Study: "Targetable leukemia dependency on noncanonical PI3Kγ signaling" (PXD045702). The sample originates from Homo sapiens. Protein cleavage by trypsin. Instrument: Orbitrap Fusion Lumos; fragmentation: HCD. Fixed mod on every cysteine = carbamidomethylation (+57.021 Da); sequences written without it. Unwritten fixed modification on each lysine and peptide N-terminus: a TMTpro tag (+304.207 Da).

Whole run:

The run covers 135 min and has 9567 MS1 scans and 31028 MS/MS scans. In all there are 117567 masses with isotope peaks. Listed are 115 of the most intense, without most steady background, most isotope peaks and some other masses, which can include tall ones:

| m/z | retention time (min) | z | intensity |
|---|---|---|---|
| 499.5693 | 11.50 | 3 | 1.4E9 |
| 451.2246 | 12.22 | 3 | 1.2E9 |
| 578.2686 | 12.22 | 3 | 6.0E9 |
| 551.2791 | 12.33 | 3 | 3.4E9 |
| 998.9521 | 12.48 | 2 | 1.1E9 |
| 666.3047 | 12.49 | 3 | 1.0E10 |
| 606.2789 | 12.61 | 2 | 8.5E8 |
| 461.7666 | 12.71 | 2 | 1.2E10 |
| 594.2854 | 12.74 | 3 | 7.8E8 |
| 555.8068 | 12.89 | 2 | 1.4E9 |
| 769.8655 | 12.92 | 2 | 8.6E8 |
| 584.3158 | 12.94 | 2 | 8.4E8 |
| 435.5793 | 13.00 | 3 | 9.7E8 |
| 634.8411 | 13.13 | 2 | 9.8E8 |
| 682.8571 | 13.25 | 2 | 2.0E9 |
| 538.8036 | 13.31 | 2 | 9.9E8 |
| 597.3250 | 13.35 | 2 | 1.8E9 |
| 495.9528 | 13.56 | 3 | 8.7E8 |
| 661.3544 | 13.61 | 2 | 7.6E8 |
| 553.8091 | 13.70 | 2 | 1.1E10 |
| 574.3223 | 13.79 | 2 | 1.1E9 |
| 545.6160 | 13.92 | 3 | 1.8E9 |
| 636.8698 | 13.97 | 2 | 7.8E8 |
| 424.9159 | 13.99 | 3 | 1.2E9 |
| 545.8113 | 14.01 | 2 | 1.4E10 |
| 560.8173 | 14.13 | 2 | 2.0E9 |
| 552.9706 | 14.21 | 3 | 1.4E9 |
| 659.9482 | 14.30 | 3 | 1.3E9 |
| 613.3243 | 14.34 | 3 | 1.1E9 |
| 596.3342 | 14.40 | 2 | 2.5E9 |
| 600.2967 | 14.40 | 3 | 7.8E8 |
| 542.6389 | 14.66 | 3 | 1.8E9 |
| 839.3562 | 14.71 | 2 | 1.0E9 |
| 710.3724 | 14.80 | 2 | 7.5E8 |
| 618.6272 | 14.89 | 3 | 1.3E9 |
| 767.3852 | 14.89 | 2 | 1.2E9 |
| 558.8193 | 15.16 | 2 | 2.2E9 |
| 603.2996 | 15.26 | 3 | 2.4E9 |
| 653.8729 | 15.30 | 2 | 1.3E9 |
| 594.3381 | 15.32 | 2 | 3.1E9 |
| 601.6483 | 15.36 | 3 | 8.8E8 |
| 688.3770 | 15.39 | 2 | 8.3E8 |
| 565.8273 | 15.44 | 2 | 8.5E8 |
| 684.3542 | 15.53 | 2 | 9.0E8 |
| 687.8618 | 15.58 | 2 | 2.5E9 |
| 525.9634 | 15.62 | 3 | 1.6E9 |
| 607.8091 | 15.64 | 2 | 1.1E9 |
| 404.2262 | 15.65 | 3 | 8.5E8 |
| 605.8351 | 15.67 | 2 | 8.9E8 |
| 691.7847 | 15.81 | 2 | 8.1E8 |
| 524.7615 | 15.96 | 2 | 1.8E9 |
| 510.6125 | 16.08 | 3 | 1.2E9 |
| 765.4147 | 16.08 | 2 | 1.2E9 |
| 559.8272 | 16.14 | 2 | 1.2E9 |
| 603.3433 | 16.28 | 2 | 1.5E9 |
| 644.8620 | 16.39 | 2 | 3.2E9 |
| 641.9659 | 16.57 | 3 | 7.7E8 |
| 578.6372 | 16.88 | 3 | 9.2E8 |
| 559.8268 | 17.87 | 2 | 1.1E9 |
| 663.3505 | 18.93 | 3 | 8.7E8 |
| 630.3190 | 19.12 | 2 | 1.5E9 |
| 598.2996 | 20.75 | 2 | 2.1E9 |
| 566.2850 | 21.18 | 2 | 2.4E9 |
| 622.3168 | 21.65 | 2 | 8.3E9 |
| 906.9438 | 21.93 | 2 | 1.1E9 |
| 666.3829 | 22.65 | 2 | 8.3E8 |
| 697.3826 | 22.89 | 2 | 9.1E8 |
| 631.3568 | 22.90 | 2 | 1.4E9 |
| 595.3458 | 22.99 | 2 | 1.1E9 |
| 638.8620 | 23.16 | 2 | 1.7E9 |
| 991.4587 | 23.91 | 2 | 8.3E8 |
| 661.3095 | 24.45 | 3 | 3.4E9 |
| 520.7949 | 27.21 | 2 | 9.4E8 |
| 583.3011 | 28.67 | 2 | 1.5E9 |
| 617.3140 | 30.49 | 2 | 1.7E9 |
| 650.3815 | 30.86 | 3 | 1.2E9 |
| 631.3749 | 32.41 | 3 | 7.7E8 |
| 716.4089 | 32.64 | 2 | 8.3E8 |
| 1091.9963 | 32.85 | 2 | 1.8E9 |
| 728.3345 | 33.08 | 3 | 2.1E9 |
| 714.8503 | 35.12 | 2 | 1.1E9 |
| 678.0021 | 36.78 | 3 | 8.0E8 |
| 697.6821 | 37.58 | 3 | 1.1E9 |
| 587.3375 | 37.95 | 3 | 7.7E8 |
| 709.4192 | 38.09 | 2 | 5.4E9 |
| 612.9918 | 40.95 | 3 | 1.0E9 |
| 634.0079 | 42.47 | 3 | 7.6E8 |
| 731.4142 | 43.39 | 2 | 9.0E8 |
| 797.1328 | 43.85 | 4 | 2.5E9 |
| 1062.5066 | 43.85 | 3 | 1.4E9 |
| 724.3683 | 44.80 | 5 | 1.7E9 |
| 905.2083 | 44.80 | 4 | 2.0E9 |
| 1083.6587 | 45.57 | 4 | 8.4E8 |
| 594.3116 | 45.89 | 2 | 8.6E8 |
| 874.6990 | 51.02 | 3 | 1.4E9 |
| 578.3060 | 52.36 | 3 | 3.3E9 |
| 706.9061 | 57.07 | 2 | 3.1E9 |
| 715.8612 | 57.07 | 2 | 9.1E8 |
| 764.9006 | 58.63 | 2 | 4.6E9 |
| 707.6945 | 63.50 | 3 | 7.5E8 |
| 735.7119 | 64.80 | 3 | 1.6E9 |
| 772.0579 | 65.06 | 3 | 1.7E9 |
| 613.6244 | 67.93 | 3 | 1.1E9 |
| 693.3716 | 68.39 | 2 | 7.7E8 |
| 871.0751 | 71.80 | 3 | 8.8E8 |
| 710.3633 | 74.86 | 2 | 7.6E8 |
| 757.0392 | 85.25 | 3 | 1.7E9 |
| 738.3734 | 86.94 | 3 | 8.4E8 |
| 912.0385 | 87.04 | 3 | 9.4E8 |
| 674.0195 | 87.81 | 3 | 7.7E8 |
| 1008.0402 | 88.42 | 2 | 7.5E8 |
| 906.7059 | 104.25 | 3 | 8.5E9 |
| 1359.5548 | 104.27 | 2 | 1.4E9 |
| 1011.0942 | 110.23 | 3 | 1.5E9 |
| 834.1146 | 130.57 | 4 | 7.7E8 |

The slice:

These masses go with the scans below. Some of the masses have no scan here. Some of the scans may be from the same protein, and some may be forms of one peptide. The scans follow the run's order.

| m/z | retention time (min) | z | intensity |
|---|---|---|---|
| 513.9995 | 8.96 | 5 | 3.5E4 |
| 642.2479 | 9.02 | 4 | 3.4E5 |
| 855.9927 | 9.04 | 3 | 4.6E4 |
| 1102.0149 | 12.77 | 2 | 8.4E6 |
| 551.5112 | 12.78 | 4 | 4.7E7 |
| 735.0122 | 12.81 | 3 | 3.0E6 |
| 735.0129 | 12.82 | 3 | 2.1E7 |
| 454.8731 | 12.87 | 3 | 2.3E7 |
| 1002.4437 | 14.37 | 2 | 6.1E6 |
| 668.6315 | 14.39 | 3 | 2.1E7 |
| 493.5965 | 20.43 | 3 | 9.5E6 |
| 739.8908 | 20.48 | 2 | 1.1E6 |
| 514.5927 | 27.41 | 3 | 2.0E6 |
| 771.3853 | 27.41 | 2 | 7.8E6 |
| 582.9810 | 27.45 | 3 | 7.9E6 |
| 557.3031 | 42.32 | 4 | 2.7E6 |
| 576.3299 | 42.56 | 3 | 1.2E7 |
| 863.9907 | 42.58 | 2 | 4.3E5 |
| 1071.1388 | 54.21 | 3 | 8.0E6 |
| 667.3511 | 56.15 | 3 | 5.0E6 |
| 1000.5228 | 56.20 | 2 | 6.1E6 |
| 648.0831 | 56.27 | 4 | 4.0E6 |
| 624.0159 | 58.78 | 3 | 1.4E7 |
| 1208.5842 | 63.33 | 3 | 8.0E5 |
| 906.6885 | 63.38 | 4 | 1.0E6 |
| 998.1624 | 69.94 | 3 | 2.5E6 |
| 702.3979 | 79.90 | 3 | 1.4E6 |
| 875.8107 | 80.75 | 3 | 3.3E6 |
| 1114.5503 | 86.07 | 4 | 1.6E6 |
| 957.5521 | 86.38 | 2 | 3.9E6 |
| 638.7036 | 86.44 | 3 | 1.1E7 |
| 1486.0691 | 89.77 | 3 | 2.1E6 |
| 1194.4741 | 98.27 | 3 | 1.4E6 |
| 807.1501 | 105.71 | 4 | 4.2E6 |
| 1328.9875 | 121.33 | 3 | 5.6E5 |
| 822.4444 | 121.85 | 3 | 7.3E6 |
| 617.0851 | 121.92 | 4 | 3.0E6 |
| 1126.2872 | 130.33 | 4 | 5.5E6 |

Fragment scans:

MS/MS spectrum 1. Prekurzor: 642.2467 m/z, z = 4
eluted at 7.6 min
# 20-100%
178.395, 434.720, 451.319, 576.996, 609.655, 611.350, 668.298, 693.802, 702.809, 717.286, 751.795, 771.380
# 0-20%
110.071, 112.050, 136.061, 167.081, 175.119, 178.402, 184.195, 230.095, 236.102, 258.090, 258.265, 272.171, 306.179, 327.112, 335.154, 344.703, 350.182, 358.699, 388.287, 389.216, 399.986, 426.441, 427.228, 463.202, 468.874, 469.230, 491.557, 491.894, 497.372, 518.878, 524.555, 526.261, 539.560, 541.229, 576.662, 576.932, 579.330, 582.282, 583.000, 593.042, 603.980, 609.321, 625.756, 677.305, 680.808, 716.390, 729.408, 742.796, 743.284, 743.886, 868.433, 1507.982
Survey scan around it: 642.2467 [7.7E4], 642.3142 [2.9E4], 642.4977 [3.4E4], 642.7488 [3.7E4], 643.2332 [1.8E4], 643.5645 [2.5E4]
Top hit: HHHHDS[Phospho]DS[Phospho]NS[Phospho]PCCK
Confidence in the match: strong
From: Multiple myeloma tumor-associated protein 2 (MMTAG2, Q9BU76)
Explained peaks: 451.319 [y1]; 611.350 [y2]; 306.179 [y2^2]; 771.380 [y3]; 868.433 [y4]; 434.720 [y4^2]; 579.330 [b2]; 716.390 [b3]; 358.699 [b3^2]; 427.228 [b4^2]; 625.756 [b7^2]; 469.230 [y5-98^2]; 717.286 [b9-98^2]; 110.071 [immonium H]

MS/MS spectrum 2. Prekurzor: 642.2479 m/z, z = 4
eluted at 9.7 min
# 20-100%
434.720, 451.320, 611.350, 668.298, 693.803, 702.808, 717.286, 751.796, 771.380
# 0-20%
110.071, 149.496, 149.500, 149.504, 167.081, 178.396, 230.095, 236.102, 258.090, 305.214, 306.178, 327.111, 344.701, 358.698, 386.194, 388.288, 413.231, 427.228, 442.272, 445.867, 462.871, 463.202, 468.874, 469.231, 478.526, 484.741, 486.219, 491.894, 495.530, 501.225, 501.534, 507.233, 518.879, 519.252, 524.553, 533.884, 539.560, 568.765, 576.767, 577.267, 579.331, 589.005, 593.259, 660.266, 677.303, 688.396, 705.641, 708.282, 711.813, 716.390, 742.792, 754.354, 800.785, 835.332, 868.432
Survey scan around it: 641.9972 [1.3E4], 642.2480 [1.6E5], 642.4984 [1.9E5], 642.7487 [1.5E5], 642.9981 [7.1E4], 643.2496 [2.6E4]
The same precursor as scan 1, but 2 min later. Recurring here: scan 1's b3^2, b4^2, y1, y2, y2^2, y3, y4 and y4^2.
Top hit: HHHHDS[Phospho]DS[Phospho]NS[Phospho]PCCK
Confidence in the match: very strong
From: Multiple myeloma tumor-associated protein 2 (MMTAG2, Q9BU76)
Explained peaks: 451.320 [y1]; 611.350 [y2]; 306.178 [y2^2]; 771.380 [y3]; 386.194 [y3^2]; 868.432 [y4]; 434.720 [y4^2]; 442.272 [b1]; 579.331 [b2]; 716.390 [b3]; 358.698 [b3^2]; 427.228 [b4^2]; 484.741 [b5^2]; 754.354 [y3-17]; 469.231 [y5-98^2]; 519.252 [b6-98^2]; 576.767 [b7-98^2]; 660.266 [b8-98^2]; 717.286 [b9-98^2]; 800.785 [b10-98^2]; 688.396 [a3]; 230.095 [int(PC-28)]; 258.090 [int(PC)]; 110.071 [immonium H]; 305.214 [intact tag]; 577.267 [b7-98^2 isotope]

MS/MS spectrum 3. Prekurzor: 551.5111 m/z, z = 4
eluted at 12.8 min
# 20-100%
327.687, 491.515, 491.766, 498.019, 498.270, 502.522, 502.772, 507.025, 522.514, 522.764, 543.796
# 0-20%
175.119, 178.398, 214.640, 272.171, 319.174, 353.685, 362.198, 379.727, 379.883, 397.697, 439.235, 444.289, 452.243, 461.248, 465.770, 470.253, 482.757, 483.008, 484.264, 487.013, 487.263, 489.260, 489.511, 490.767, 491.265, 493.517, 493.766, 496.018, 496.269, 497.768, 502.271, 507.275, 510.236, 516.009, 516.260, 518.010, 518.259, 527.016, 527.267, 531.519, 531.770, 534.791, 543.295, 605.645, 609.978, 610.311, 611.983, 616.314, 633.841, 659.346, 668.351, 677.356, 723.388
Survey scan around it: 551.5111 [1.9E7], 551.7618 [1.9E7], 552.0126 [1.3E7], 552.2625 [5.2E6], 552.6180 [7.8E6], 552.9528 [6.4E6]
Top hit: RPAEATSS[Phospho]PTS[Phospho]PERPR
Confidence in the match: strong
Alternatives: RPAEATS[Phospho]SPTS[Phospho]PERPR - very weak
Localization is not certain.
From: Multiple myeloma tumor-associated protein 2 (MMTAG2, Q9BU76)
Explained peaks, taking the likeliest candidate: 175.119 [y1]; 272.171 [y2]; 214.640 [y3^2]; 327.687 [y5^2]; 510.236 [y8^2]; 379.727 [b4^2]; 465.770 [b6^2]; 319.174 [y5-17^2]; 723.388 [y6-98]; 362.198 [y6-98^2]; 461.248 [y8-98^2]; 543.796 [b8-98^2]; 527.016 [parent-98^4]; 527.267 [parent-98^4 isotope]

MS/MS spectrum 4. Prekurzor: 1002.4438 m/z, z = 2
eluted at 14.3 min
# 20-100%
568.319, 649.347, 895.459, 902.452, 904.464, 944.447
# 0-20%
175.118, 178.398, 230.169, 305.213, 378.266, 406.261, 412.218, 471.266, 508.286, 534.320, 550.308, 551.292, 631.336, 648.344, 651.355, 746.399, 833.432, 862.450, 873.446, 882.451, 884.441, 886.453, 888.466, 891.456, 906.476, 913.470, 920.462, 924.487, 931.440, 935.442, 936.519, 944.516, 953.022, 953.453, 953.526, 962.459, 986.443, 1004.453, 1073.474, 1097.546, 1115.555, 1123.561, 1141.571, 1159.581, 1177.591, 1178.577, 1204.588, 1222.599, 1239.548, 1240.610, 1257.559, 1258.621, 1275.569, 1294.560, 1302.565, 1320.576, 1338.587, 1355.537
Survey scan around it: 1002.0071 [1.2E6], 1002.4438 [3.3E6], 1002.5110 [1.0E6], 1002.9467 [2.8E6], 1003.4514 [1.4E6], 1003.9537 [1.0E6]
Top hit: TQDPSS[Phospho]PGTT[Phospho]PPQAR
Confidence in the match: very strong
From: Chromatin assembly factor 1 subunit B (CHAF1B, Q13112)
Explained peaks: 175.118 [y1]; 471.266 [y4]; 568.319 [y5]; 1004.453 [y9]; 1355.537 [y12]; 406.261 [b1]; 534.320 [b2]; 649.347 [b3]; 746.399 [b4]; 833.432 [b5]; 551.292 [y5-17]; 651.355 [y6-98]; 906.476 [y9-98]; 986.443 [y9-18]; 1073.474 [y10-98]; 1257.559 [y12-98]; 631.336 [b3-18]; 902.452 [b6-98]; 1338.587 [b10-98]; 378.266 [a1]; 953.453 [parent-98^2]; 305.213 [intact tag]

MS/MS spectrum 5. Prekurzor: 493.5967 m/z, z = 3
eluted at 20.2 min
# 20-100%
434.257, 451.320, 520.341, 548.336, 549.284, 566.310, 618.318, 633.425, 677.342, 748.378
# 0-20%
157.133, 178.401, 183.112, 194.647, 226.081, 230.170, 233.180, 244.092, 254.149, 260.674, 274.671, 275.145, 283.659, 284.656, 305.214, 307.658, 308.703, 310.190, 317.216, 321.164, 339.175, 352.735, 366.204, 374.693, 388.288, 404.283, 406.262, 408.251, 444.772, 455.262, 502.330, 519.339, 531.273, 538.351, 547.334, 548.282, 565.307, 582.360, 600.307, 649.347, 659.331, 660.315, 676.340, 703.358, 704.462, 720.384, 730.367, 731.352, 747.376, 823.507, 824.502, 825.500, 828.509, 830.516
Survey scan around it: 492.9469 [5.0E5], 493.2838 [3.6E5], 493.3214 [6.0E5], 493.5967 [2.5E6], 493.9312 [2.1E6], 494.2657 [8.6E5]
Top hit: EDQALS[Phospho]K
Confidence in the match: very strong
From: Gem-associated protein 8 (GEMIN8, Q9NWZ8)
Explained peaks: 451.320 [y1]; 618.318 [y2]; 366.204 [y3^2]; 434.257 [b1]; 549.284 [b2]; 677.342 [b3]; 748.378 [b4]; 520.341 [y2-98]; 600.307 [y2-18]; 260.674 [y2-98^2]; 633.425 [y3-98]; 317.216 [y3-98^2]; 704.462 [y4-98]; 352.735 [y4-98^2]; 531.273 [b2-18]; 659.331 [b3-18]; 660.315 [b3-17]; 730.367 [b4-18]; 731.352 [b4-17]; 406.262 [a1]; 649.347 [a3]; 720.384 [a4]; 244.092 [int(DQ)]; 305.214 [intact tag]

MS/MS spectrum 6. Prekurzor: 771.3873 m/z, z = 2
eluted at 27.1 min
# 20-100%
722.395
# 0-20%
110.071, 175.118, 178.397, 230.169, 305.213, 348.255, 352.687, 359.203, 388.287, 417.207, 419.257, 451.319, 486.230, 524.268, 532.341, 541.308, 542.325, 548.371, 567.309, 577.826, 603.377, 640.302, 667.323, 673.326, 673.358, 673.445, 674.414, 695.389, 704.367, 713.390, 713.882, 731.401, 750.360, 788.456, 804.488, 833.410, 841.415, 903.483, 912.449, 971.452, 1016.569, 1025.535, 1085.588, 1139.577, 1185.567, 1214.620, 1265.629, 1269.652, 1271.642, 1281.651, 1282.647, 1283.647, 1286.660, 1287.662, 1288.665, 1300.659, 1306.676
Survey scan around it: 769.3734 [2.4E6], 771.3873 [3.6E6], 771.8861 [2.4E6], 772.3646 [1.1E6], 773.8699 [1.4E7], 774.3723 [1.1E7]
Top hit: NLAANDLS[Phospho]PSR
Confidence in the match: very strong
From: 5-cytosine rRNA methyltransferase NSUN4 (NSUN4, Q96CB9)
Explained peaks: 175.118 [y1]; 359.203 [y3]; 419.257 [b1]; 532.341 [b2]; 603.377 [b3]; 674.414 [b4]; 788.456 [b5]; 903.483 [b6]; 1016.569 [b7]; 541.308 [y5-98]; 841.415 [y8-98]; 912.449 [y9-98]; 1025.535 [y10-98]; 1085.588 [b8-98]; 722.395 [parent-98^2]; 305.213 [intact tag]

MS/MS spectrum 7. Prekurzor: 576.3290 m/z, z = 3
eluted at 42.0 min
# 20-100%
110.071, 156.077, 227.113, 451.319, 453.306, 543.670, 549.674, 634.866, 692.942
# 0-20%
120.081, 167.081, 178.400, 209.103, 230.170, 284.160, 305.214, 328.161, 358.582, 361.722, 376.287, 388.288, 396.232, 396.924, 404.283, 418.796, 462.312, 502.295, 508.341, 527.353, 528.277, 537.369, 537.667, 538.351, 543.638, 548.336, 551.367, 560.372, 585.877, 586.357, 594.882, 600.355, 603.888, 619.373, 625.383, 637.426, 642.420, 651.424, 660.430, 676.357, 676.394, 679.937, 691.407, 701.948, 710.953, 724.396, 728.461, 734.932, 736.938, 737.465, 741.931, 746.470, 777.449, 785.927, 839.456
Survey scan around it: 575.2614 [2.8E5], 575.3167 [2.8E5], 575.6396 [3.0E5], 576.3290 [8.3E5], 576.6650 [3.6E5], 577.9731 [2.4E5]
Top hit: VKS[Phospho]PVSLTAH
Confidence in the match: very strong
From: Retinoblastoma-like protein 1 (RBL1, P28749)
Explained peaks: 156.077 [y1]; 227.113 [y2]; 328.161 [y3]; 528.277 [y5]; 724.396 [y7]; 404.283 [b1]; 418.796 [b2^2]; 502.295 [b3^2]; 600.355 [b5^2]; 209.103 [y2-18]; 453.306 [b3-98^2]; 551.367 [b5-98^2]; 594.882 [b6-98^2]; 634.866 [b6-18^2]; 651.424 [b7-98^2]; 691.407 [b7-18^2]; 701.948 [b8-98^2]; 741.931 [b8-18^2]; 737.465 [b9-98^2]; 777.449 [b9-18^2]; 376.287 [a1]; 543.670 [parent-98^3]; 284.160 [int(PVS)]; 110.071 [immonium H]; 305.214 [intact tag]

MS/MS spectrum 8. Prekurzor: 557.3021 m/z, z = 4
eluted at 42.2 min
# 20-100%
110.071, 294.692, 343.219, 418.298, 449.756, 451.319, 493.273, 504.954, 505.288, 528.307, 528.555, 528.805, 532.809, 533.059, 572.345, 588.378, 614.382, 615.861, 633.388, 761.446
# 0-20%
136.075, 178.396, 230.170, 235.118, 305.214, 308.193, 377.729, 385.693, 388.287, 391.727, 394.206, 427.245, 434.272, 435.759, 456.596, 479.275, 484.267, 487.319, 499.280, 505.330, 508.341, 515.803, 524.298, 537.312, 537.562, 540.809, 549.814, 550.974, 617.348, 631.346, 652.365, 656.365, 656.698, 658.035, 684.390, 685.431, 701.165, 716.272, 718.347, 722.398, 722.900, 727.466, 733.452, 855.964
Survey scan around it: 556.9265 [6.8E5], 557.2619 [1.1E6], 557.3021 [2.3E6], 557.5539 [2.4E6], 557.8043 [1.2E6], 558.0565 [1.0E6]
Top hit: ISQQHSIYIS[Phospho]PHK
Confidence in the match: very strong
From: Retinoblastoma-like protein 1 (RBL1, P28749)
Explained peaks: 451.319 [y1]; 588.378 [y2]; 294.692 [y2^2]; 685.431 [y3]; 343.219 [y3^2]; 418.298 [b1]; 505.330 [b2]; 633.388 [b3]; 761.446 [b4]; 449.756 [b5^2]; 493.273 [b6^2]; 549.814 [b7^2]; 631.346 [b8^2]; 377.729 [y4-98^2]; 434.272 [y5-98^2]; 515.803 [y6-98^2]; 572.345 [y7-98^2]; 615.861 [y8-98^2]; 684.390 [y9-98^2]; 855.964 [y12-98^2]; 487.319 [b2-18]; 484.267 [b6-18^2]; 540.809 [b7-18^2]; 722.398 [b10-98^2]; 733.452 [a4]; 532.809 [parent-98^4]; 235.118 [int(PH)]; 110.071 [immonium H]; 136.075 [immonium Y]; 305.214 [intact tag]; 533.059 [parent-98^4 isotope]; 722.900 [b10-98^2 isotope]

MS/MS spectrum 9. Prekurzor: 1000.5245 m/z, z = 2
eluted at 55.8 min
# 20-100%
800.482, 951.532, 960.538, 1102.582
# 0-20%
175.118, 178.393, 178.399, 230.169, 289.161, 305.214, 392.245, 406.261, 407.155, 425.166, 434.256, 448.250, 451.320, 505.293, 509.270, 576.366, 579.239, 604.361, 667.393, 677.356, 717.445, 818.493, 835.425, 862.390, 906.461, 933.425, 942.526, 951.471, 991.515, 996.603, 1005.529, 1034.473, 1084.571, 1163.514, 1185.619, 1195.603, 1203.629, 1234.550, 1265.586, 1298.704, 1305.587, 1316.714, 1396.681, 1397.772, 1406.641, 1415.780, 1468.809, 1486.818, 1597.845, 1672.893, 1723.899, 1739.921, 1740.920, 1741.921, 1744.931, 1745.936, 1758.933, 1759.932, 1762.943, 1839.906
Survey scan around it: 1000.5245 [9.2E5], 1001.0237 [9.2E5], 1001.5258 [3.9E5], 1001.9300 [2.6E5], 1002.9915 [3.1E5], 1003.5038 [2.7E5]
Top hit: EAVIT[Phospho]PVASATQSVSR
Confidence in the match: very strong
From: Retinoblastoma-like protein 1 (RBL1, P28749)
Explained peaks: 175.118 [y1]; 448.250 [y4]; 677.356 [y6]; 835.425 [y8]; 906.461 [y9]; 1005.529 [y10]; 1102.582 [y11]; 1396.681 [y13]; 434.256 [b1]; 505.293 [b2]; 604.361 [b3]; 717.445 [b4]; 1084.571 [y11-18]; 1185.619 [y12-98]; 1265.586 [y12-18]; 1298.704 [y13-98]; 1397.772 [y14-98]; 1468.809 [y15-98]; 800.482 [b5-98]; 996.603 [b7-98]; 406.261 [a1]; 576.366 [a3]; 951.532 [parent-98^2]; 991.515 [parent-18^2]; 305.214 [intact tag]

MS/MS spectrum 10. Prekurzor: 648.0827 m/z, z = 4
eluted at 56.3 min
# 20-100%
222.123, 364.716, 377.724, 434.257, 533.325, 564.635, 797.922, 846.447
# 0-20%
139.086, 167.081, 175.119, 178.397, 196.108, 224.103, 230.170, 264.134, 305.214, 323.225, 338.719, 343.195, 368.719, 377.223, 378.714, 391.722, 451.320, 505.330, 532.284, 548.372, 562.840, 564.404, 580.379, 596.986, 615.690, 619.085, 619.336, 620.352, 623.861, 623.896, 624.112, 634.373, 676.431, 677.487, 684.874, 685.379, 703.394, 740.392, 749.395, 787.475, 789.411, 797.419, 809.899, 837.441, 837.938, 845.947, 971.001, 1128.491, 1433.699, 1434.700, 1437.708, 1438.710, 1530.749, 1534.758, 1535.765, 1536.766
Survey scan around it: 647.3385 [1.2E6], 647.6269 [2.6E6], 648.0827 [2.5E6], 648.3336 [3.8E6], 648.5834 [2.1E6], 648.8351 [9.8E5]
Top hit: EVTS[Phospho]PPPEEDRFQELK
Confidence in the match: very strong
From: BLOC-2 complex member HPS5 (HPS5, Q9UPZ3)
Explained peaks: 451.320 [y1]; 564.404 [y2]; 562.840 [y6^2]; 620.352 [y7^2]; 684.874 [y8^2]; 749.395 [y9^2]; 797.922 [y10^2]; 532.284 [y10^3]; 846.447 [y11^2]; 564.635 [y11^3]; 596.986 [y12^3]; 434.257 [b1]; 533.325 [b2]; 634.373 [b3]; 740.392 [y9-18^2]; 789.411 [y10-17^2]; 837.441 [y11-18^2]; 837.938 [y11-17^2]; 703.394 [b4-98]; 505.330 [a2]; 305.214 [intact tag]; 685.379 [y8^2 isotope]

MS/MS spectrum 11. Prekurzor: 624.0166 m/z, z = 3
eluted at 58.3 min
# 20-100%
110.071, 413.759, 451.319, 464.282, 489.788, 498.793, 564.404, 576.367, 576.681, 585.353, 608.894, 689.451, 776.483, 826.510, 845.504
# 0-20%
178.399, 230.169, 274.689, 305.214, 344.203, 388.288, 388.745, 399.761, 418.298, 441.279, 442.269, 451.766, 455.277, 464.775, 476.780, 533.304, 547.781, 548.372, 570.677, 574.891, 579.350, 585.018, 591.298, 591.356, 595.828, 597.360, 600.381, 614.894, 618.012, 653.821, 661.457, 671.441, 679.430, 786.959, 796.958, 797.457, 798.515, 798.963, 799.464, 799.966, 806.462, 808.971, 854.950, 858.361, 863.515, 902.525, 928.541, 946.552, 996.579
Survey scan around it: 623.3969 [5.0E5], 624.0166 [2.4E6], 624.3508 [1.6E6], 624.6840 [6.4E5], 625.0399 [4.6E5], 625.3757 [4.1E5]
Top hit: IGTLHTS[Phospho]PDLK
Confidence in the match: strong
Alternatives: IGTLHT[Phospho]SPDLK - very weak
Localization is not certain.
From: BLOC-2 complex member HPS5 (HPS5, Q9UPZ3)
Explained peaks, taking the likeliest candidate: 451.319 [y1]; 564.404 [y2]; 679.430 [y3]; 776.483 [y4]; 388.745 [y4^2]; 591.298 [y7^2]; 418.298 [b1]; 576.367 [b3]; 689.451 [b4]; 826.510 [b5]; 413.759 [b5^2]; 464.282 [b6^2]; 547.781 [b7^2]; 653.821 [b9^2]; 845.504 [y5-98]; 946.552 [y6-98]; 671.441 [b4-18]; 455.277 [b6-18^2]; 996.579 [b7-98]; 498.793 [b7-98^2]; 548.372 [a3]; 661.457 [a4]; 798.515 [a5]; 591.356 [parent-98^3]; 618.012 [parent-18^3]; 110.071 [immonium H]; 305.214 [intact tag]

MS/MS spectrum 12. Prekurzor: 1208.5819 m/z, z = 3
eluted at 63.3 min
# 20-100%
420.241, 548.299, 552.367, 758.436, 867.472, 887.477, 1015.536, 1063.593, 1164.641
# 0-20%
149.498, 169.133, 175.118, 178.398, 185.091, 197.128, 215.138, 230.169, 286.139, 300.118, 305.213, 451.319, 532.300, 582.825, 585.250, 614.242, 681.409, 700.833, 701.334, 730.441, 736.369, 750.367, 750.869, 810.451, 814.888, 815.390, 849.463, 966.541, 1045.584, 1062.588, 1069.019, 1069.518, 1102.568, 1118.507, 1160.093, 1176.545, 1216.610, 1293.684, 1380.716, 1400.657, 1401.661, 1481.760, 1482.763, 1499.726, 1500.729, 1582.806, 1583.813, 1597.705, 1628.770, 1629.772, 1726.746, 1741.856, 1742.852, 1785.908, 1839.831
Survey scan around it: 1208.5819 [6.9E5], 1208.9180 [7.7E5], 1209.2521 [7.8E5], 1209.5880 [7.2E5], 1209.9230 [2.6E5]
Top hit: DQPLEQSNS[Phospho]DVEITTTTSETPVGEETK
Confidence in the match: very strong
From: Histone-lysine N-methyltransferase SETD5 (SETD5, Q9C0A6)
Explained peaks: 451.319 [y1]; 552.367 [y2]; 681.409 [y3]; 810.451 [y4]; 867.472 [y5]; 966.541 [y6]; 1063.593 [y7]; 532.300 [y7^2]; 1164.641 [y8]; 582.825 [y8^2]; 1293.684 [y9]; 1380.716 [y10]; 1481.760 [y11]; 1582.806 [y12]; 420.241 [b1]; 548.299 [b2]; 758.436 [b4]; 887.477 [b5]; 1015.536 [b6]; 1102.568 [b7]; 1216.610 [b8]; 1597.705 [b11]; 1726.746 [b12]; 1839.831 [b13]; 849.463 [y5-18]; 1045.584 [y7-18]; 1400.657 [b10-98]; 1499.726 [b11-98]; 1628.770 [b12-98]; 1741.856 [b13-98]; 730.441 [a4]; 169.133 [int(PV-28)]; 197.128 [int(PV)]; 215.138 [int(IT)]; 286.139 [int(VGE)]; 305.213 [intact tag]; 1401.661 [b10-98 isotope]; 1482.763 [y11 isotope]; 1500.729 [b11-98 isotope]; 1583.813 [y12 isotope]; 1629.772 [b12-98 isotope]; 1742.852 [b13-98 isotope]

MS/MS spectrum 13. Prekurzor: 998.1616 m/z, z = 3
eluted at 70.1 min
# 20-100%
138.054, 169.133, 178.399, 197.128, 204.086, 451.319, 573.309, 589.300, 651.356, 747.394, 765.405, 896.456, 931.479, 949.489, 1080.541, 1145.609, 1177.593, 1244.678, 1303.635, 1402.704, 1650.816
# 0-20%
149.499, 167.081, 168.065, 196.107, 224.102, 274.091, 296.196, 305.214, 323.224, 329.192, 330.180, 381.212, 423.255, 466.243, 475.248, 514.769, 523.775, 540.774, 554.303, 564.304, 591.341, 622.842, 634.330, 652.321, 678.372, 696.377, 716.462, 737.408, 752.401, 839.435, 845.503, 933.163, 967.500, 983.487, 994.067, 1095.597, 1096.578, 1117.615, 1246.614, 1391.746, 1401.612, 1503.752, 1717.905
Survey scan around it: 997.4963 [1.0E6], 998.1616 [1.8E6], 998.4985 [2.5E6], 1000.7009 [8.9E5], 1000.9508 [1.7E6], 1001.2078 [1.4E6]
Top hit: AGGTSSPSPVVFTVGS[Phospho]PPSGSTPPQGPR
Confidence in the match: very strong
From: Serine/threonine-protein kinase ULK1 (ULK1, O75385)
Explained peaks: 329.192 [y3]; 554.303 [y5]; 651.356 [y6]; 752.401 [y7]; 839.435 [y8]; 896.456 [y9]; 983.487 [y10]; 1080.541 [y11]; 540.774 [y11^2]; 1177.593 [y12]; 589.300 [y12^2]; 1401.612 [y14]; 591.341 [b4]; 678.372 [b5]; 765.405 [b6]; 949.489 [b8]; 1145.609 [b10]; 1244.678 [b11]; 1391.746 [b12]; 634.330 [y6-17]; 1246.614 [y13-98]; 1303.635 [y14-98]; 652.321 [y14-98^2]; 1402.704 [y15-98]; 1503.752 [y16-98]; 1650.816 [y17-98]; 747.394 [b6-18]; 931.479 [b8-18]; 1717.905 [b16-98]; 737.408 [a6]; 1117.615 [a10]; 169.133 [int(PV-28)]; 197.128 [int(PV)]; 296.196 [int(PVV)]; 381.212 [int(PSPV)]; 305.214 [intact tag]

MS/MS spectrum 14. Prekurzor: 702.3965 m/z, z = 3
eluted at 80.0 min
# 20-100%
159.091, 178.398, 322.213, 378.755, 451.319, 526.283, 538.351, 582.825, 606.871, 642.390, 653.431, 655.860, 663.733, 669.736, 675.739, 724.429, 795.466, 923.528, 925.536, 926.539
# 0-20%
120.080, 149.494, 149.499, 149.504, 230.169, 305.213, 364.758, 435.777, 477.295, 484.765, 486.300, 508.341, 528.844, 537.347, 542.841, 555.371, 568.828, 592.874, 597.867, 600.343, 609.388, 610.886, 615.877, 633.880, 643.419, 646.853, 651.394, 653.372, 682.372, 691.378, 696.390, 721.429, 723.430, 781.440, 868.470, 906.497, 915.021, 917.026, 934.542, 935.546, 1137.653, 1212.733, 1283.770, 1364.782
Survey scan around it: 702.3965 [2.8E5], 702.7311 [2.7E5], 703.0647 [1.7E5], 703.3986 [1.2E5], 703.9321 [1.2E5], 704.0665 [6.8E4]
Top hit: RVT[Phospho]LNTLQAWSK
Confidence in the match: very strong
From: Chromatin assembly factor 1 subunit B (CHAF1B, Q13112)
Explained peaks: 451.319 [y1]; 538.351 [y2]; 724.429 [y3]; 795.466 [y4]; 923.528 [y5]; 1137.653 [y7]; 1364.782 [y9]; 484.765 [b5^2]; 655.860 [b8^2]; 691.378 [b9^2]; 906.497 [y5-17]; 643.419 [b3-98]; 322.213 [b3-98^2]; 378.755 [b4-98^2]; 435.777 [b5-98^2]; 486.300 [b6-98^2]; 526.283 [b6-18^2]; 542.841 [b7-98^2]; 582.825 [b7-18^2]; 1212.733 [b8-98]; 606.871 [b8-98^2]; 646.853 [b8-18^2]; 1283.770 [b9-98]; 642.390 [b9-98^2]; 682.372 [b9-18^2]; 669.736 [parent-98^3]; 696.390 [parent-18^3]; 159.091 [immonium W]; 305.213 [intact tag]

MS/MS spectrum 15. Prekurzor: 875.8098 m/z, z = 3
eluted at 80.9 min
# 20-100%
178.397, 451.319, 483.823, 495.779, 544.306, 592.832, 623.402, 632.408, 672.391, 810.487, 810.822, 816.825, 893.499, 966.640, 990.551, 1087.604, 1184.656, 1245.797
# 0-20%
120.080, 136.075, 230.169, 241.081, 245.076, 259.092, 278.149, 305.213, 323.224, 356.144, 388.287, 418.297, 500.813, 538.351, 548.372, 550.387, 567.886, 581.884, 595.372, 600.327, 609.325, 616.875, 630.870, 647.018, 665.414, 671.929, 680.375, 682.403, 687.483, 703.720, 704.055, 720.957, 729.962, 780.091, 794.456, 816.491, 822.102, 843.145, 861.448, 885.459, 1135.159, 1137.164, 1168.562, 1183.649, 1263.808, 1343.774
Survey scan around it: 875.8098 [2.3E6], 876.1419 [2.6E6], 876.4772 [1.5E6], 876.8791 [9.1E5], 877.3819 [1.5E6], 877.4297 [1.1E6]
Top hit: LLRPLS[Phospho]PVT[Phospho]PPPPNSGSK
Confidence in the match: very strong
From: Histone-lysine N-methyltransferase SETD5 (SETD5, Q9C0A6)
Explained peaks: 451.319 [y1]; 538.351 [y2]; 595.372 [y3]; 682.403 [y4]; 893.499 [y6]; 990.551 [y7]; 495.779 [y7^2]; 1087.604 [y8]; 544.306 [y8^2]; 1184.656 [y9]; 592.832 [y9^2]; 418.297 [b1]; 687.483 [b3]; 630.870 [b8^2]; 966.640 [b6-98]; 483.823 [b6-98^2]; 581.884 [b8-98^2]; 1343.774 [b9-98]; 672.391 [b9-98^2]; 843.145 [parent-98^3]; 305.213 [intact tag]

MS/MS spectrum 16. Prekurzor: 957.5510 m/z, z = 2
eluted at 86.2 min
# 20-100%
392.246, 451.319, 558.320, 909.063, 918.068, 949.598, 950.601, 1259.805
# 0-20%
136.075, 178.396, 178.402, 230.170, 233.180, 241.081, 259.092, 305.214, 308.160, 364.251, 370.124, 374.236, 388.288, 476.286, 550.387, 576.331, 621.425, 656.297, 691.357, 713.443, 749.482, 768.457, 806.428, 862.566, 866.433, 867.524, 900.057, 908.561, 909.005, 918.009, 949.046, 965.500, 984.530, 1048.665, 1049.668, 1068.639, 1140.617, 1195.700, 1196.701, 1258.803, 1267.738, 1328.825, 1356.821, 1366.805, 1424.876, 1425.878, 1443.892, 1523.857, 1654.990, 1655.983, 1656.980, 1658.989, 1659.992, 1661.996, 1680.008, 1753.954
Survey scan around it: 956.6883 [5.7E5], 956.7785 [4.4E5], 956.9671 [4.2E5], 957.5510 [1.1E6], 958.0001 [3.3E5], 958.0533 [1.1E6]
Top hit: SPS[Phospho]PLVSLQAVK
Confidence in the match: very strong
From: BLOC-2 complex member HPS5 (HPS5, Q9UPZ3)
Explained peaks: 451.319 [y1]; 550.387 [y2]; 621.425 [y3]; 749.482 [y4]; 862.566 [y5]; 949.598 [y6]; 1048.665 [y7]; 1258.803 [y9]; 392.246 [b1]; 656.297 [b3]; 866.433 [b5]; 965.500 [b6]; 1424.876 [y11-98]; 558.320 [b3-98]; 768.457 [b5-98]; 867.524 [b6-98]; 1195.700 [b9-98]; 364.251 [a1]; 908.561 [parent-98^2]; 305.214 [intact tag]; 950.601 [y6 isotope]; 1049.668 [y7 isotope]

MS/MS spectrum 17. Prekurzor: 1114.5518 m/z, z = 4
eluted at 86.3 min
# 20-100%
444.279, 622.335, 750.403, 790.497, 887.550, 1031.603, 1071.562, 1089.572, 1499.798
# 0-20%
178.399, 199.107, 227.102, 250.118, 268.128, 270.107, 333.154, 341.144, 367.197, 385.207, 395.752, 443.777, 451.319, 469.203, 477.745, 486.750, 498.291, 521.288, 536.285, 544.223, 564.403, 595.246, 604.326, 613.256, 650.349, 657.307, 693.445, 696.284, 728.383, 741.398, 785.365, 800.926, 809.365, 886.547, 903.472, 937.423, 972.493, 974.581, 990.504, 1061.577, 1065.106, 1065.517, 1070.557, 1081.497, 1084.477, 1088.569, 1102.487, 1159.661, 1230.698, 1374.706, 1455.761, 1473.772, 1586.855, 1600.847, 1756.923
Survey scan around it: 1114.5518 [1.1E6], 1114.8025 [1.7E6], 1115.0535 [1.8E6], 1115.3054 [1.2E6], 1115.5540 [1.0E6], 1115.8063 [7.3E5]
Top hit: TDTPPSSVPTSVIST[Phospho]PSTEEIQSETPGDAQGSPPELK
Confidence in the match: weak
Alternatives: TDTPPSSVPTSVIS[Phospho]TPSTEEIQSETPGDAQGSPPELK - very weak; TDTPPSSVPTSVISTPS[Phospho]TEEIQSETPGDAQGSPPELK - very weak; TDTPPSSVPTSVISTPSTEEIQS[Phospho]ETPGDAQGSPPELK - very weak
Localization is not certain.
From: Chromatin assembly factor 1 subunit B (CHAF1B, Q13112)
Explained peaks, taking the likeliest candidate: 451.319 [y1]; 564.403 [y2]; 693.445 [y3]; 790.497 [y4]; 395.752 [y4^2]; 887.550 [y5]; 444.279 [y5^2]; 974.581 [y6]; 1031.603 [y7]; 1159.661 [y8]; 1230.698 [y9]; 1499.798 [y12]; 750.403 [y12^2]; 1600.847 [y13]; 800.926 [y13^2]; 521.288 [b2]; 622.335 [b3]; 903.472 [b6]; 990.504 [b7]; 1089.572 [b8]; 1374.706 [b11]; 1473.772 [b12]; 1586.855 [b13]; 741.398 [y12-18^2]; 604.326 [b3-18]; 972.493 [b7-18]; 1071.562 [b8-18]; 1455.761 [b12-18]; 1756.923 [b15-98]; 1061.577 [a8]; 199.107 [int(TP)]; 227.102 [int(PE)]; 270.107 [int(PGD)]; 341.144 [int(PGDA)]; 385.207 [int(SVPT)]; 469.203 [int(PGDAQ)]; 498.291 [int(PTSVI)]; 544.223 [int(PSTEE)]; 657.307 [int(PSTEEI)]

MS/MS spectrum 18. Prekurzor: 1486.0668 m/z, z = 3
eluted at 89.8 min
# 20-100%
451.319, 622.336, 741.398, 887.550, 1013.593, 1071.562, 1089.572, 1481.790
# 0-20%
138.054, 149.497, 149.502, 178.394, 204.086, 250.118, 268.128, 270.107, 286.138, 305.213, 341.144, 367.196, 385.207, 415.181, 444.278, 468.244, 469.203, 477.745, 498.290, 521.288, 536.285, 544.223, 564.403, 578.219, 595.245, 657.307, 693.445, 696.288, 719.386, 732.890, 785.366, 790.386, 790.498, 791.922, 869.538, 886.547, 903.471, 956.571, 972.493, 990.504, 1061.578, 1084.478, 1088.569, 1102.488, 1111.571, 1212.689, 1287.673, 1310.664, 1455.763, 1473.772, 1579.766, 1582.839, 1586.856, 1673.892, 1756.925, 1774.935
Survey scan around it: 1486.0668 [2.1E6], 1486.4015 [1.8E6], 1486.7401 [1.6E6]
Top hit: TDTPPSSVPTSVISTPSTEEIQSETPGDAQGS[Phospho]PPELK with an M+1 precursor
Confidence in the match: very strong
From: Chromatin assembly factor 1 subunit B (CHAF1B, Q13112)
Explained peaks: 451.319 [y1]; 564.403 [y2]; 693.445 [y3]; 790.498 [y4]; 887.550 [y5]; 444.278 [y5^2]; 1111.571 [y7]; 1310.664 [y9]; 1579.766 [y12]; 790.386 [y12^2]; 521.288 [b2]; 622.336 [b3]; 719.386 [b4]; 903.471 [b6]; 990.504 [b7]; 1089.572 [b8]; 1287.673 [b10]; 1473.772 [b12]; 1586.856 [b13]; 1673.892 [b14]; 1774.935 [b15]; 869.538 [y5-18]; 956.571 [y6-98]; 1013.593 [y7-98]; 1212.689 [y9-98]; 1481.790 [y12-98]; 741.398 [y12-98^2]; 1582.839 [y13-98]; 791.922 [y13-98^2]; 972.493 [b7-18]; 1071.562 [b8-18]; 1455.763 [b12-18]; 1756.925 [b15-18]; 1061.578 [a8]; 268.128 [int(PTS-18)]; 270.107 [int(PGD)]; 286.138 [int(PTS)]; 341.144 [int(PGDA)]; 385.207 [int(SVPT)]; 415.181 [int(PSTE)]; 468.244 [int(PPSSV)]; 469.203 [int(PGDAQ)]; 498.290 [int(PTSVI)]; 544.223 [int(PSTEE)]; 657.307 [int(PSTEEI)]; 305.213 [intact tag]

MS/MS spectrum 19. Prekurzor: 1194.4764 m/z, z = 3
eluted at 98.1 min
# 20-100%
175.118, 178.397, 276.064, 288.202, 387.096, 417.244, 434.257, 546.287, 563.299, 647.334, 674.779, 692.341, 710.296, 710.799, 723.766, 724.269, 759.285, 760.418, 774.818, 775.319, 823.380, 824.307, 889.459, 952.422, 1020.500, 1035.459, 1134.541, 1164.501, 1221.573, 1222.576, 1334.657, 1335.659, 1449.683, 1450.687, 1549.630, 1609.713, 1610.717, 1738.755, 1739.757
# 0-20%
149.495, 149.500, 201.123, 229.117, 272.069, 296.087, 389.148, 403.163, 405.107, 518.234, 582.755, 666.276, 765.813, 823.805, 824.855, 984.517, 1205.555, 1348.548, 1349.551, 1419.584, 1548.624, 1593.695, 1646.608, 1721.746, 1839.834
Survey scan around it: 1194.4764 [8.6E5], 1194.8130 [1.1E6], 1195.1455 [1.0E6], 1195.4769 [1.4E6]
Top hit: EEEMET[Phospho]ES[Phospho]DAEVECDLSNMEITEELR
Confidence in the match: very strong
From: Gem-associated protein 8 (GEMIN8, Q9NWZ8)
Explained peaks: 175.118 [y1]; 288.202 [y2]; 417.244 [y3]; 546.287 [y4]; 647.334 [y5]; 760.418 [y6]; 889.459 [y7]; 1020.500 [y8]; 1134.541 [y9]; 1221.573 [y10]; 1334.657 [y11]; 1449.683 [y12]; 1609.713 [y13]; 1738.755 [y14]; 434.257 [b1]; 563.299 [b2]; 692.341 [b3]; 823.380 [b4]; 952.422 [b5]; 1035.459 [b6-98]; 1164.501 [b7-98]; 1646.608 [b11-98]; 201.123 [int(LS)]; 229.117 [int(EV)]; 276.064 [int(CD)]; 387.096 [int(ECD-18)]; 389.148 [int(VEC)]; 405.107 [int(ECD)]; 1222.576 [y10 isotope]; 1335.659 [y11 isotope]; 1450.687 [y12 isotope]; 1610.717 [y13 isotope]; 1739.757 [y14 isotope]

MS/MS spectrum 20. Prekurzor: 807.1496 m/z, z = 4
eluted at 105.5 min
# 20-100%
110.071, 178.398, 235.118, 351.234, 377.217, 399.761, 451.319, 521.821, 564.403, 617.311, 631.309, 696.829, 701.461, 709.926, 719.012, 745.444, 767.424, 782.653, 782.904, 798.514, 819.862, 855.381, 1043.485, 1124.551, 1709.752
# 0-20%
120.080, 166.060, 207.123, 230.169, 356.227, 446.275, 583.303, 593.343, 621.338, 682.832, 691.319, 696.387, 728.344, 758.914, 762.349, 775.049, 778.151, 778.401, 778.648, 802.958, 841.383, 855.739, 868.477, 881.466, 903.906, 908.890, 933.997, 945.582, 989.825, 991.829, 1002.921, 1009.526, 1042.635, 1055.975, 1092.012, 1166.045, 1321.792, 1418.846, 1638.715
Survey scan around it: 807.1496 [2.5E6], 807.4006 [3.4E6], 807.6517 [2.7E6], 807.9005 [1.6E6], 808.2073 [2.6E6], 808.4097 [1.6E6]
Top hit: YDLANQDHMMDAPPLS[Phospho]PFPHIK
Confidence in the match: very strong
From: Retinoblastoma-like protein 1 (RBL1, P28749)
Explained peaks: 451.319 [y1]; 564.403 [y2]; 701.461 [y3]; 351.234 [y3^2]; 798.514 [y4]; 399.761 [y4^2]; 945.582 [y5]; 1042.635 [y6]; 521.821 [y6^2]; 758.914 [y10^2]; 583.303 [b2]; 696.387 [b3]; 767.424 [b4]; 881.466 [b5]; 1009.526 [b6]; 1124.551 [b7]; 631.309 [b8^2]; 696.829 [b9^2]; 762.349 [b10^2]; 1638.715 [b11]; 819.862 [b11^2]; 1709.752 [b12]; 855.381 [b12^2]; 903.906 [b13^2]; 1321.792 [y9-98]; 1418.846 [y10-98]; 709.926 [y10-98^2]; 745.444 [y11-98^2]; 802.958 [y12-98^2]; 868.477 [y13-98^2]; 933.997 [y14-98^2]; 1043.485 [b16-98^2]; 1092.012 [b17-98^2]; 782.653 [parent-98^4]; 207.123 [int(PH-28)]; 235.118 [int(PH)]; 110.071 [immonium H]; 120.080 [immonium F]; 782.904 [parent-98^4 isotope]

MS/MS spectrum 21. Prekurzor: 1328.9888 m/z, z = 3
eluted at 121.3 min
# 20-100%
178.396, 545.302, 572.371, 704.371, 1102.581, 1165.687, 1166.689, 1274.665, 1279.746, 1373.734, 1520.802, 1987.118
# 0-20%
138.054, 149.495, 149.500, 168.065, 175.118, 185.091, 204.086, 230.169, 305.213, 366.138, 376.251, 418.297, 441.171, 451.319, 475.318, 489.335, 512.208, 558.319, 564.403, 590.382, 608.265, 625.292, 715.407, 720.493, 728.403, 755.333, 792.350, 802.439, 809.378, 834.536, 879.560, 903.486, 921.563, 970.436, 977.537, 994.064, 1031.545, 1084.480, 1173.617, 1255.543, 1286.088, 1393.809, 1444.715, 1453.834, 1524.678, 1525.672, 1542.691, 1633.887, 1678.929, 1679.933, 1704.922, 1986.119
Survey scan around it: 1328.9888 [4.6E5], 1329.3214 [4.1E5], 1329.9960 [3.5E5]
Top hit: no confident match

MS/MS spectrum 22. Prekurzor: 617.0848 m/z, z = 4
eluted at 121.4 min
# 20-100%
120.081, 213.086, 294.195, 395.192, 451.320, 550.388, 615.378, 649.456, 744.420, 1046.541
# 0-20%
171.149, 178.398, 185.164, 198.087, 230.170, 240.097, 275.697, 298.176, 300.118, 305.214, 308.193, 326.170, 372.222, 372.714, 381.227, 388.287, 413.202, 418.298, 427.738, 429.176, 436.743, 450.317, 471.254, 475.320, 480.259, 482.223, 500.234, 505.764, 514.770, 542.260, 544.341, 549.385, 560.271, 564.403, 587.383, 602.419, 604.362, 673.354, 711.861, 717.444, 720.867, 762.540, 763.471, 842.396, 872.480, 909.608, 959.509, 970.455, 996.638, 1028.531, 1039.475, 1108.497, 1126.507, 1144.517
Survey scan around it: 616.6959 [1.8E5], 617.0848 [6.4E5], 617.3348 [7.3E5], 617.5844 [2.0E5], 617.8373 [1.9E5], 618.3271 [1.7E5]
Top hit: LGS[Phospho]AEQSSPDLSFLVVK
Confidence in the match: very strong
From: DNA-directed primase/polymerase protein (PRIMPOL, Q96LW4)
Explained peaks: 451.320 [y1]; 550.388 [y2]; 275.697 [y2^2]; 649.456 [y3]; 762.540 [y4]; 909.608 [y5]; 996.638 [y6]; 418.298 [b1]; 475.320 [b2]; 842.396 [b5]; 970.455 [b6]; 1144.517 [b8]; 604.362 [y8-17^2]; 544.341 [b3-98]; 615.378 [b4-98]; 744.420 [b5-98]; 872.480 [b6-98]; 959.509 [b7-98]; 1039.475 [b7-18]; 1046.541 [b8-98]; 1126.507 [b8-18]; 213.086 [int(PD)]; 300.118 [int(SPD)]; 326.170 [int(PDL)]; 413.202 [int(SPDL)]; 560.271 [int(PDLSF)]; 673.354 [int(PDLSFL)]; 120.081 [immonium F]; 305.214 [intact tag]

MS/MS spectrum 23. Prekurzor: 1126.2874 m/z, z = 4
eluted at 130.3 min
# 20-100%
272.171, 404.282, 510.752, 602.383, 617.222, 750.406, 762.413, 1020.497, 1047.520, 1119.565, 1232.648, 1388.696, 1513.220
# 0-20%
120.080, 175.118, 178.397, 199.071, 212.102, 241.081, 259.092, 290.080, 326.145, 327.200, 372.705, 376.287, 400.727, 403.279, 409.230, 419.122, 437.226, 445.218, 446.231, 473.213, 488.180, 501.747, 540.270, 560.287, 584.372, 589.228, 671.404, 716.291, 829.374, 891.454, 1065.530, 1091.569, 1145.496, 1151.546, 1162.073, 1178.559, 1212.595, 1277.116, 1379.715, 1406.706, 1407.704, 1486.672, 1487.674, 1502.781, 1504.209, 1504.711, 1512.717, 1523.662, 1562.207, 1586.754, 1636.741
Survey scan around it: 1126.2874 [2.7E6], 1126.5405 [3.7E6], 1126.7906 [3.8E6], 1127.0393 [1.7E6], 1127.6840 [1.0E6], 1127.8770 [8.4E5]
Top hit: VPTCEEVIFPNNFETGN[Deamidated]GGNVQGHLPLMPMS[Phospho]PLMHPR
Confidence in the match: weak
Alternatives: VPTCEEVIFPNNFETGNGGNVQGHLPLMPMS[Phospho]PLMHPR with an M+1 precursor - very weak; VPTCEEVIFPNNFETGNGGN[Deamidated]VQGHLPLMPMS[Phospho]PLMHPR - very weak
The 1 Da shift has two readings: isotope or deamidation.
From: Retinoblastoma-like protein 1 (RBL1, P28749), if the peptide is right
Explained peaks, taking the likeliest candidate: 175.118 [y1]; 272.171 [y2]; 409.230 [y3]; 540.270 [y4]; 750.406 [y6]; 1145.496 [y9]; 1486.672 [y12]; 1562.207 [y28^2]; 404.282 [b1]; 602.383 [b3]; 762.413 [b4]; 891.454 [b5]; 1020.497 [b6]; 1119.565 [b7]; 1232.648 [b8]; 1379.715 [b9]; 1047.520 [y9-98]; 1178.559 [y10-98]; 1388.696 [y12-98]; 1162.073 [y22-98^2]; 1212.595 [y23-98^2]; 1277.116 [y24-98^2]; 1513.220 [y28-98^2]; 1586.754 [y29-98^2]; 584.372 [b3-18]; 376.287 [a1]; 1091.569 [a7]; 212.102 [int(PN)]; 241.081 [int(EE-18)]; 259.092 [int(EE)]; 290.080 [int(CE)]; 326.145 [int(PNN)]; 419.122 [int(CEE)]; 473.213 [int(FPNN)]; 488.180 [int(PTCE)]; 617.222 [int(PTCEE)]; 716.291 [int(PTCEEV)]; 120.080 [immonium F]; 1487.674 [y12 isotope]

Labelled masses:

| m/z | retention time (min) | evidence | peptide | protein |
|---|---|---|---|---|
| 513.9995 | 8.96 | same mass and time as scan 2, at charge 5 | HHHHDS[Phospho]DS[Phospho]NS[Phospho]PCCK | MMTAG2 |
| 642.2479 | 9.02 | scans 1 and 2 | HHHHDS[Phospho]DS[Phospho]NS[Phospho]PCCK | MMTAG2 |
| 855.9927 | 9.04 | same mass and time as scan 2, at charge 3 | HHHHDS[Phospho]DS[Phospho]NS[Phospho]PCCK | MMTAG2 |
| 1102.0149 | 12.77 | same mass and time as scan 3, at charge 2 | RPAEATSS[Phospho]PTS[Phospho]PERPR (site uncertain) | MMTAG2 |
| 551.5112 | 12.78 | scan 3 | RPAEATSS[Phospho]PTS[Phospho]PERPR (site uncertain) | MMTAG2 |
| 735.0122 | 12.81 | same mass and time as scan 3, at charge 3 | RPAEATSS[Phospho]PTS[Phospho]PERPR (site uncertain) | MMTAG2 |
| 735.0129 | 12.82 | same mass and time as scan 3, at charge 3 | RPAEATSS[Phospho]PTS[Phospho]PERPR (site uncertain) | MMTAG2 |
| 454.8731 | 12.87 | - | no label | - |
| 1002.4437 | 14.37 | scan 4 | TQDPSS[Phospho]PGTT[Phospho]PPQAR | CHAF1B |
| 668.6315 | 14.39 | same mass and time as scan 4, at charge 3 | TQDPSS[Phospho]PGTT[Phospho]PPQAR | CHAF1B |
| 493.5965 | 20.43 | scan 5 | EDQALS[Phospho]K | GEMIN8 |
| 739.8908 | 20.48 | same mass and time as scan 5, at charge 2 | EDQALS[Phospho]K | GEMIN8 |
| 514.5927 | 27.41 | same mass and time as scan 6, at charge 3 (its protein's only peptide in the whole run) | NLAANDLS[Phospho]PSR | NSUN4 (rests on one peptide) |
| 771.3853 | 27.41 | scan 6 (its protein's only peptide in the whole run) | NLAANDLS[Phospho]PSR | NSUN4 (rests on one peptide) |
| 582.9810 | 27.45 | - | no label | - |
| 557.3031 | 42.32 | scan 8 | ISQQHSIYIS[Phospho]PHK | RBL1 |
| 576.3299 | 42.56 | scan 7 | VKS[Phospho]PVSLTAH | RBL1 |
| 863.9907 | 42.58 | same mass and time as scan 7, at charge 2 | VKS[Phospho]PVSLTAH | RBL1 |
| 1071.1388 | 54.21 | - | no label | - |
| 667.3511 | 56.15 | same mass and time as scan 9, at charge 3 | EAVIT[Phospho]PVASATQSVSR | RBL1 |
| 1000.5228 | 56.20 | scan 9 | EAVIT[Phospho]PVASATQSVSR | RBL1 |
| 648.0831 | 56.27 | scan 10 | EVTS[Phospho]PPPEEDRFQELK | HPS5 |
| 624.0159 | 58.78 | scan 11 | IGTLHTS[Phospho]PDLK (site uncertain) | HPS5 |
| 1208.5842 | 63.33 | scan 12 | DQPLEQSNS[Phospho]DVEITTTTSETPVGEETK | SETD5 |
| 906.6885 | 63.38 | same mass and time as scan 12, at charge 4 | DQPLEQSNS[Phospho]DVEITTTTSETPVGEETK | SETD5 |
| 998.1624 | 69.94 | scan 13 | AGGTSSPSPVVFTVGS[Phospho]PPSGSTPPQGPR | ULK1 |
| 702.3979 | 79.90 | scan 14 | RVT[Phospho]LNTLQAWSK | CHAF1B |
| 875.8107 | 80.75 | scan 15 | LLRPLS[Phospho]PVT[Phospho]PPPPNSGSK | SETD5 |
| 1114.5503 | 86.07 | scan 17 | TDTPPSSVPTSVIST[Phospho]PSTEEIQSETPGDAQGSPPELK (site uncertain) | CHAF1B |
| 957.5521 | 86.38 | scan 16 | SPS[Phospho]PLVSLQAVK | HPS5 |
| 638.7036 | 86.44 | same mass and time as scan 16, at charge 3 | SPS[Phospho]PLVSLQAVK | HPS5 |
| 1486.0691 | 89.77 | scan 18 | TDTPPSSVPTSVISTPSTEEIQSETPGDAQGS[Phospho]PPELK with an M+1 precursor | CHAF1B |
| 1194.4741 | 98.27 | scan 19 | EEEMET[Phospho]ES[Phospho]DAEVECDLSNMEITEELR | GEMIN8 |
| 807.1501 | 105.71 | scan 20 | YDLANQDHMMDAPPLS[Phospho]PFPHIK | RBL1 |
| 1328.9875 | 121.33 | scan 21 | no label | - |
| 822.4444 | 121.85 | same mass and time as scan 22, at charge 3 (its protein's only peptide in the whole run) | LGS[Phospho]AEQSSPDLSFLVVK | PRIMPOL (rests on one peptide) |
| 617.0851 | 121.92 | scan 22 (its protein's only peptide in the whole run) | LGS[Phospho]AEQSSPDLSFLVVK | PRIMPOL (rests on one peptide) |
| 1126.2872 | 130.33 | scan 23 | VPTCEEVIFPNNFETGN[Deamidated]GGNVQGHLPLMPMS[Phospho]PLMHPR (uncertain) | RBL1, if the peptide is right |

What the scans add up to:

- Scans 1, 2 and 3: 2 peptides of Multiple myeloma tumor-associated protein 2 (MMTAG2, Q9BU76). These scans cover residues 210-239 of its 263 residues.
- Scans 4, 14, 17 and 18: 3 peptides of Chromatin assembly factor 1 subunit B (CHAF1B, Q13112). These scans cover residues 424-438, 483-494 and 507-543 of its 559 residues.
- Scans 5 and 19: 2 peptides of Gem-associated protein 8 (GEMIN8, Q9NWZ8). These scans cover residues 112-144 of its 242 residues.
- Scans 7, 8, 9 and 20: 4 peptides of Retinoblastoma-like protein 1 (RBL1, P28749). These scans cover residues 381-396, 747-756, 949-970 and 979-991 of its 1068 residues. Scan 23 may belong here too.
- Scans 10, 11 and 16: 3 peptides of BLOC-2 complex member HPS5 (HPS5, Q9UPZ3). These scans cover residues 532-543, 557-567 and 599-614 of its 1129 residues.
- Scans 12 and 15: 2 peptides of Histone-lysine N-methyltransferase SETD5 (SETD5, Q9C0A6). These scans cover residues 533-559 and 847-864 of its 1442 residues.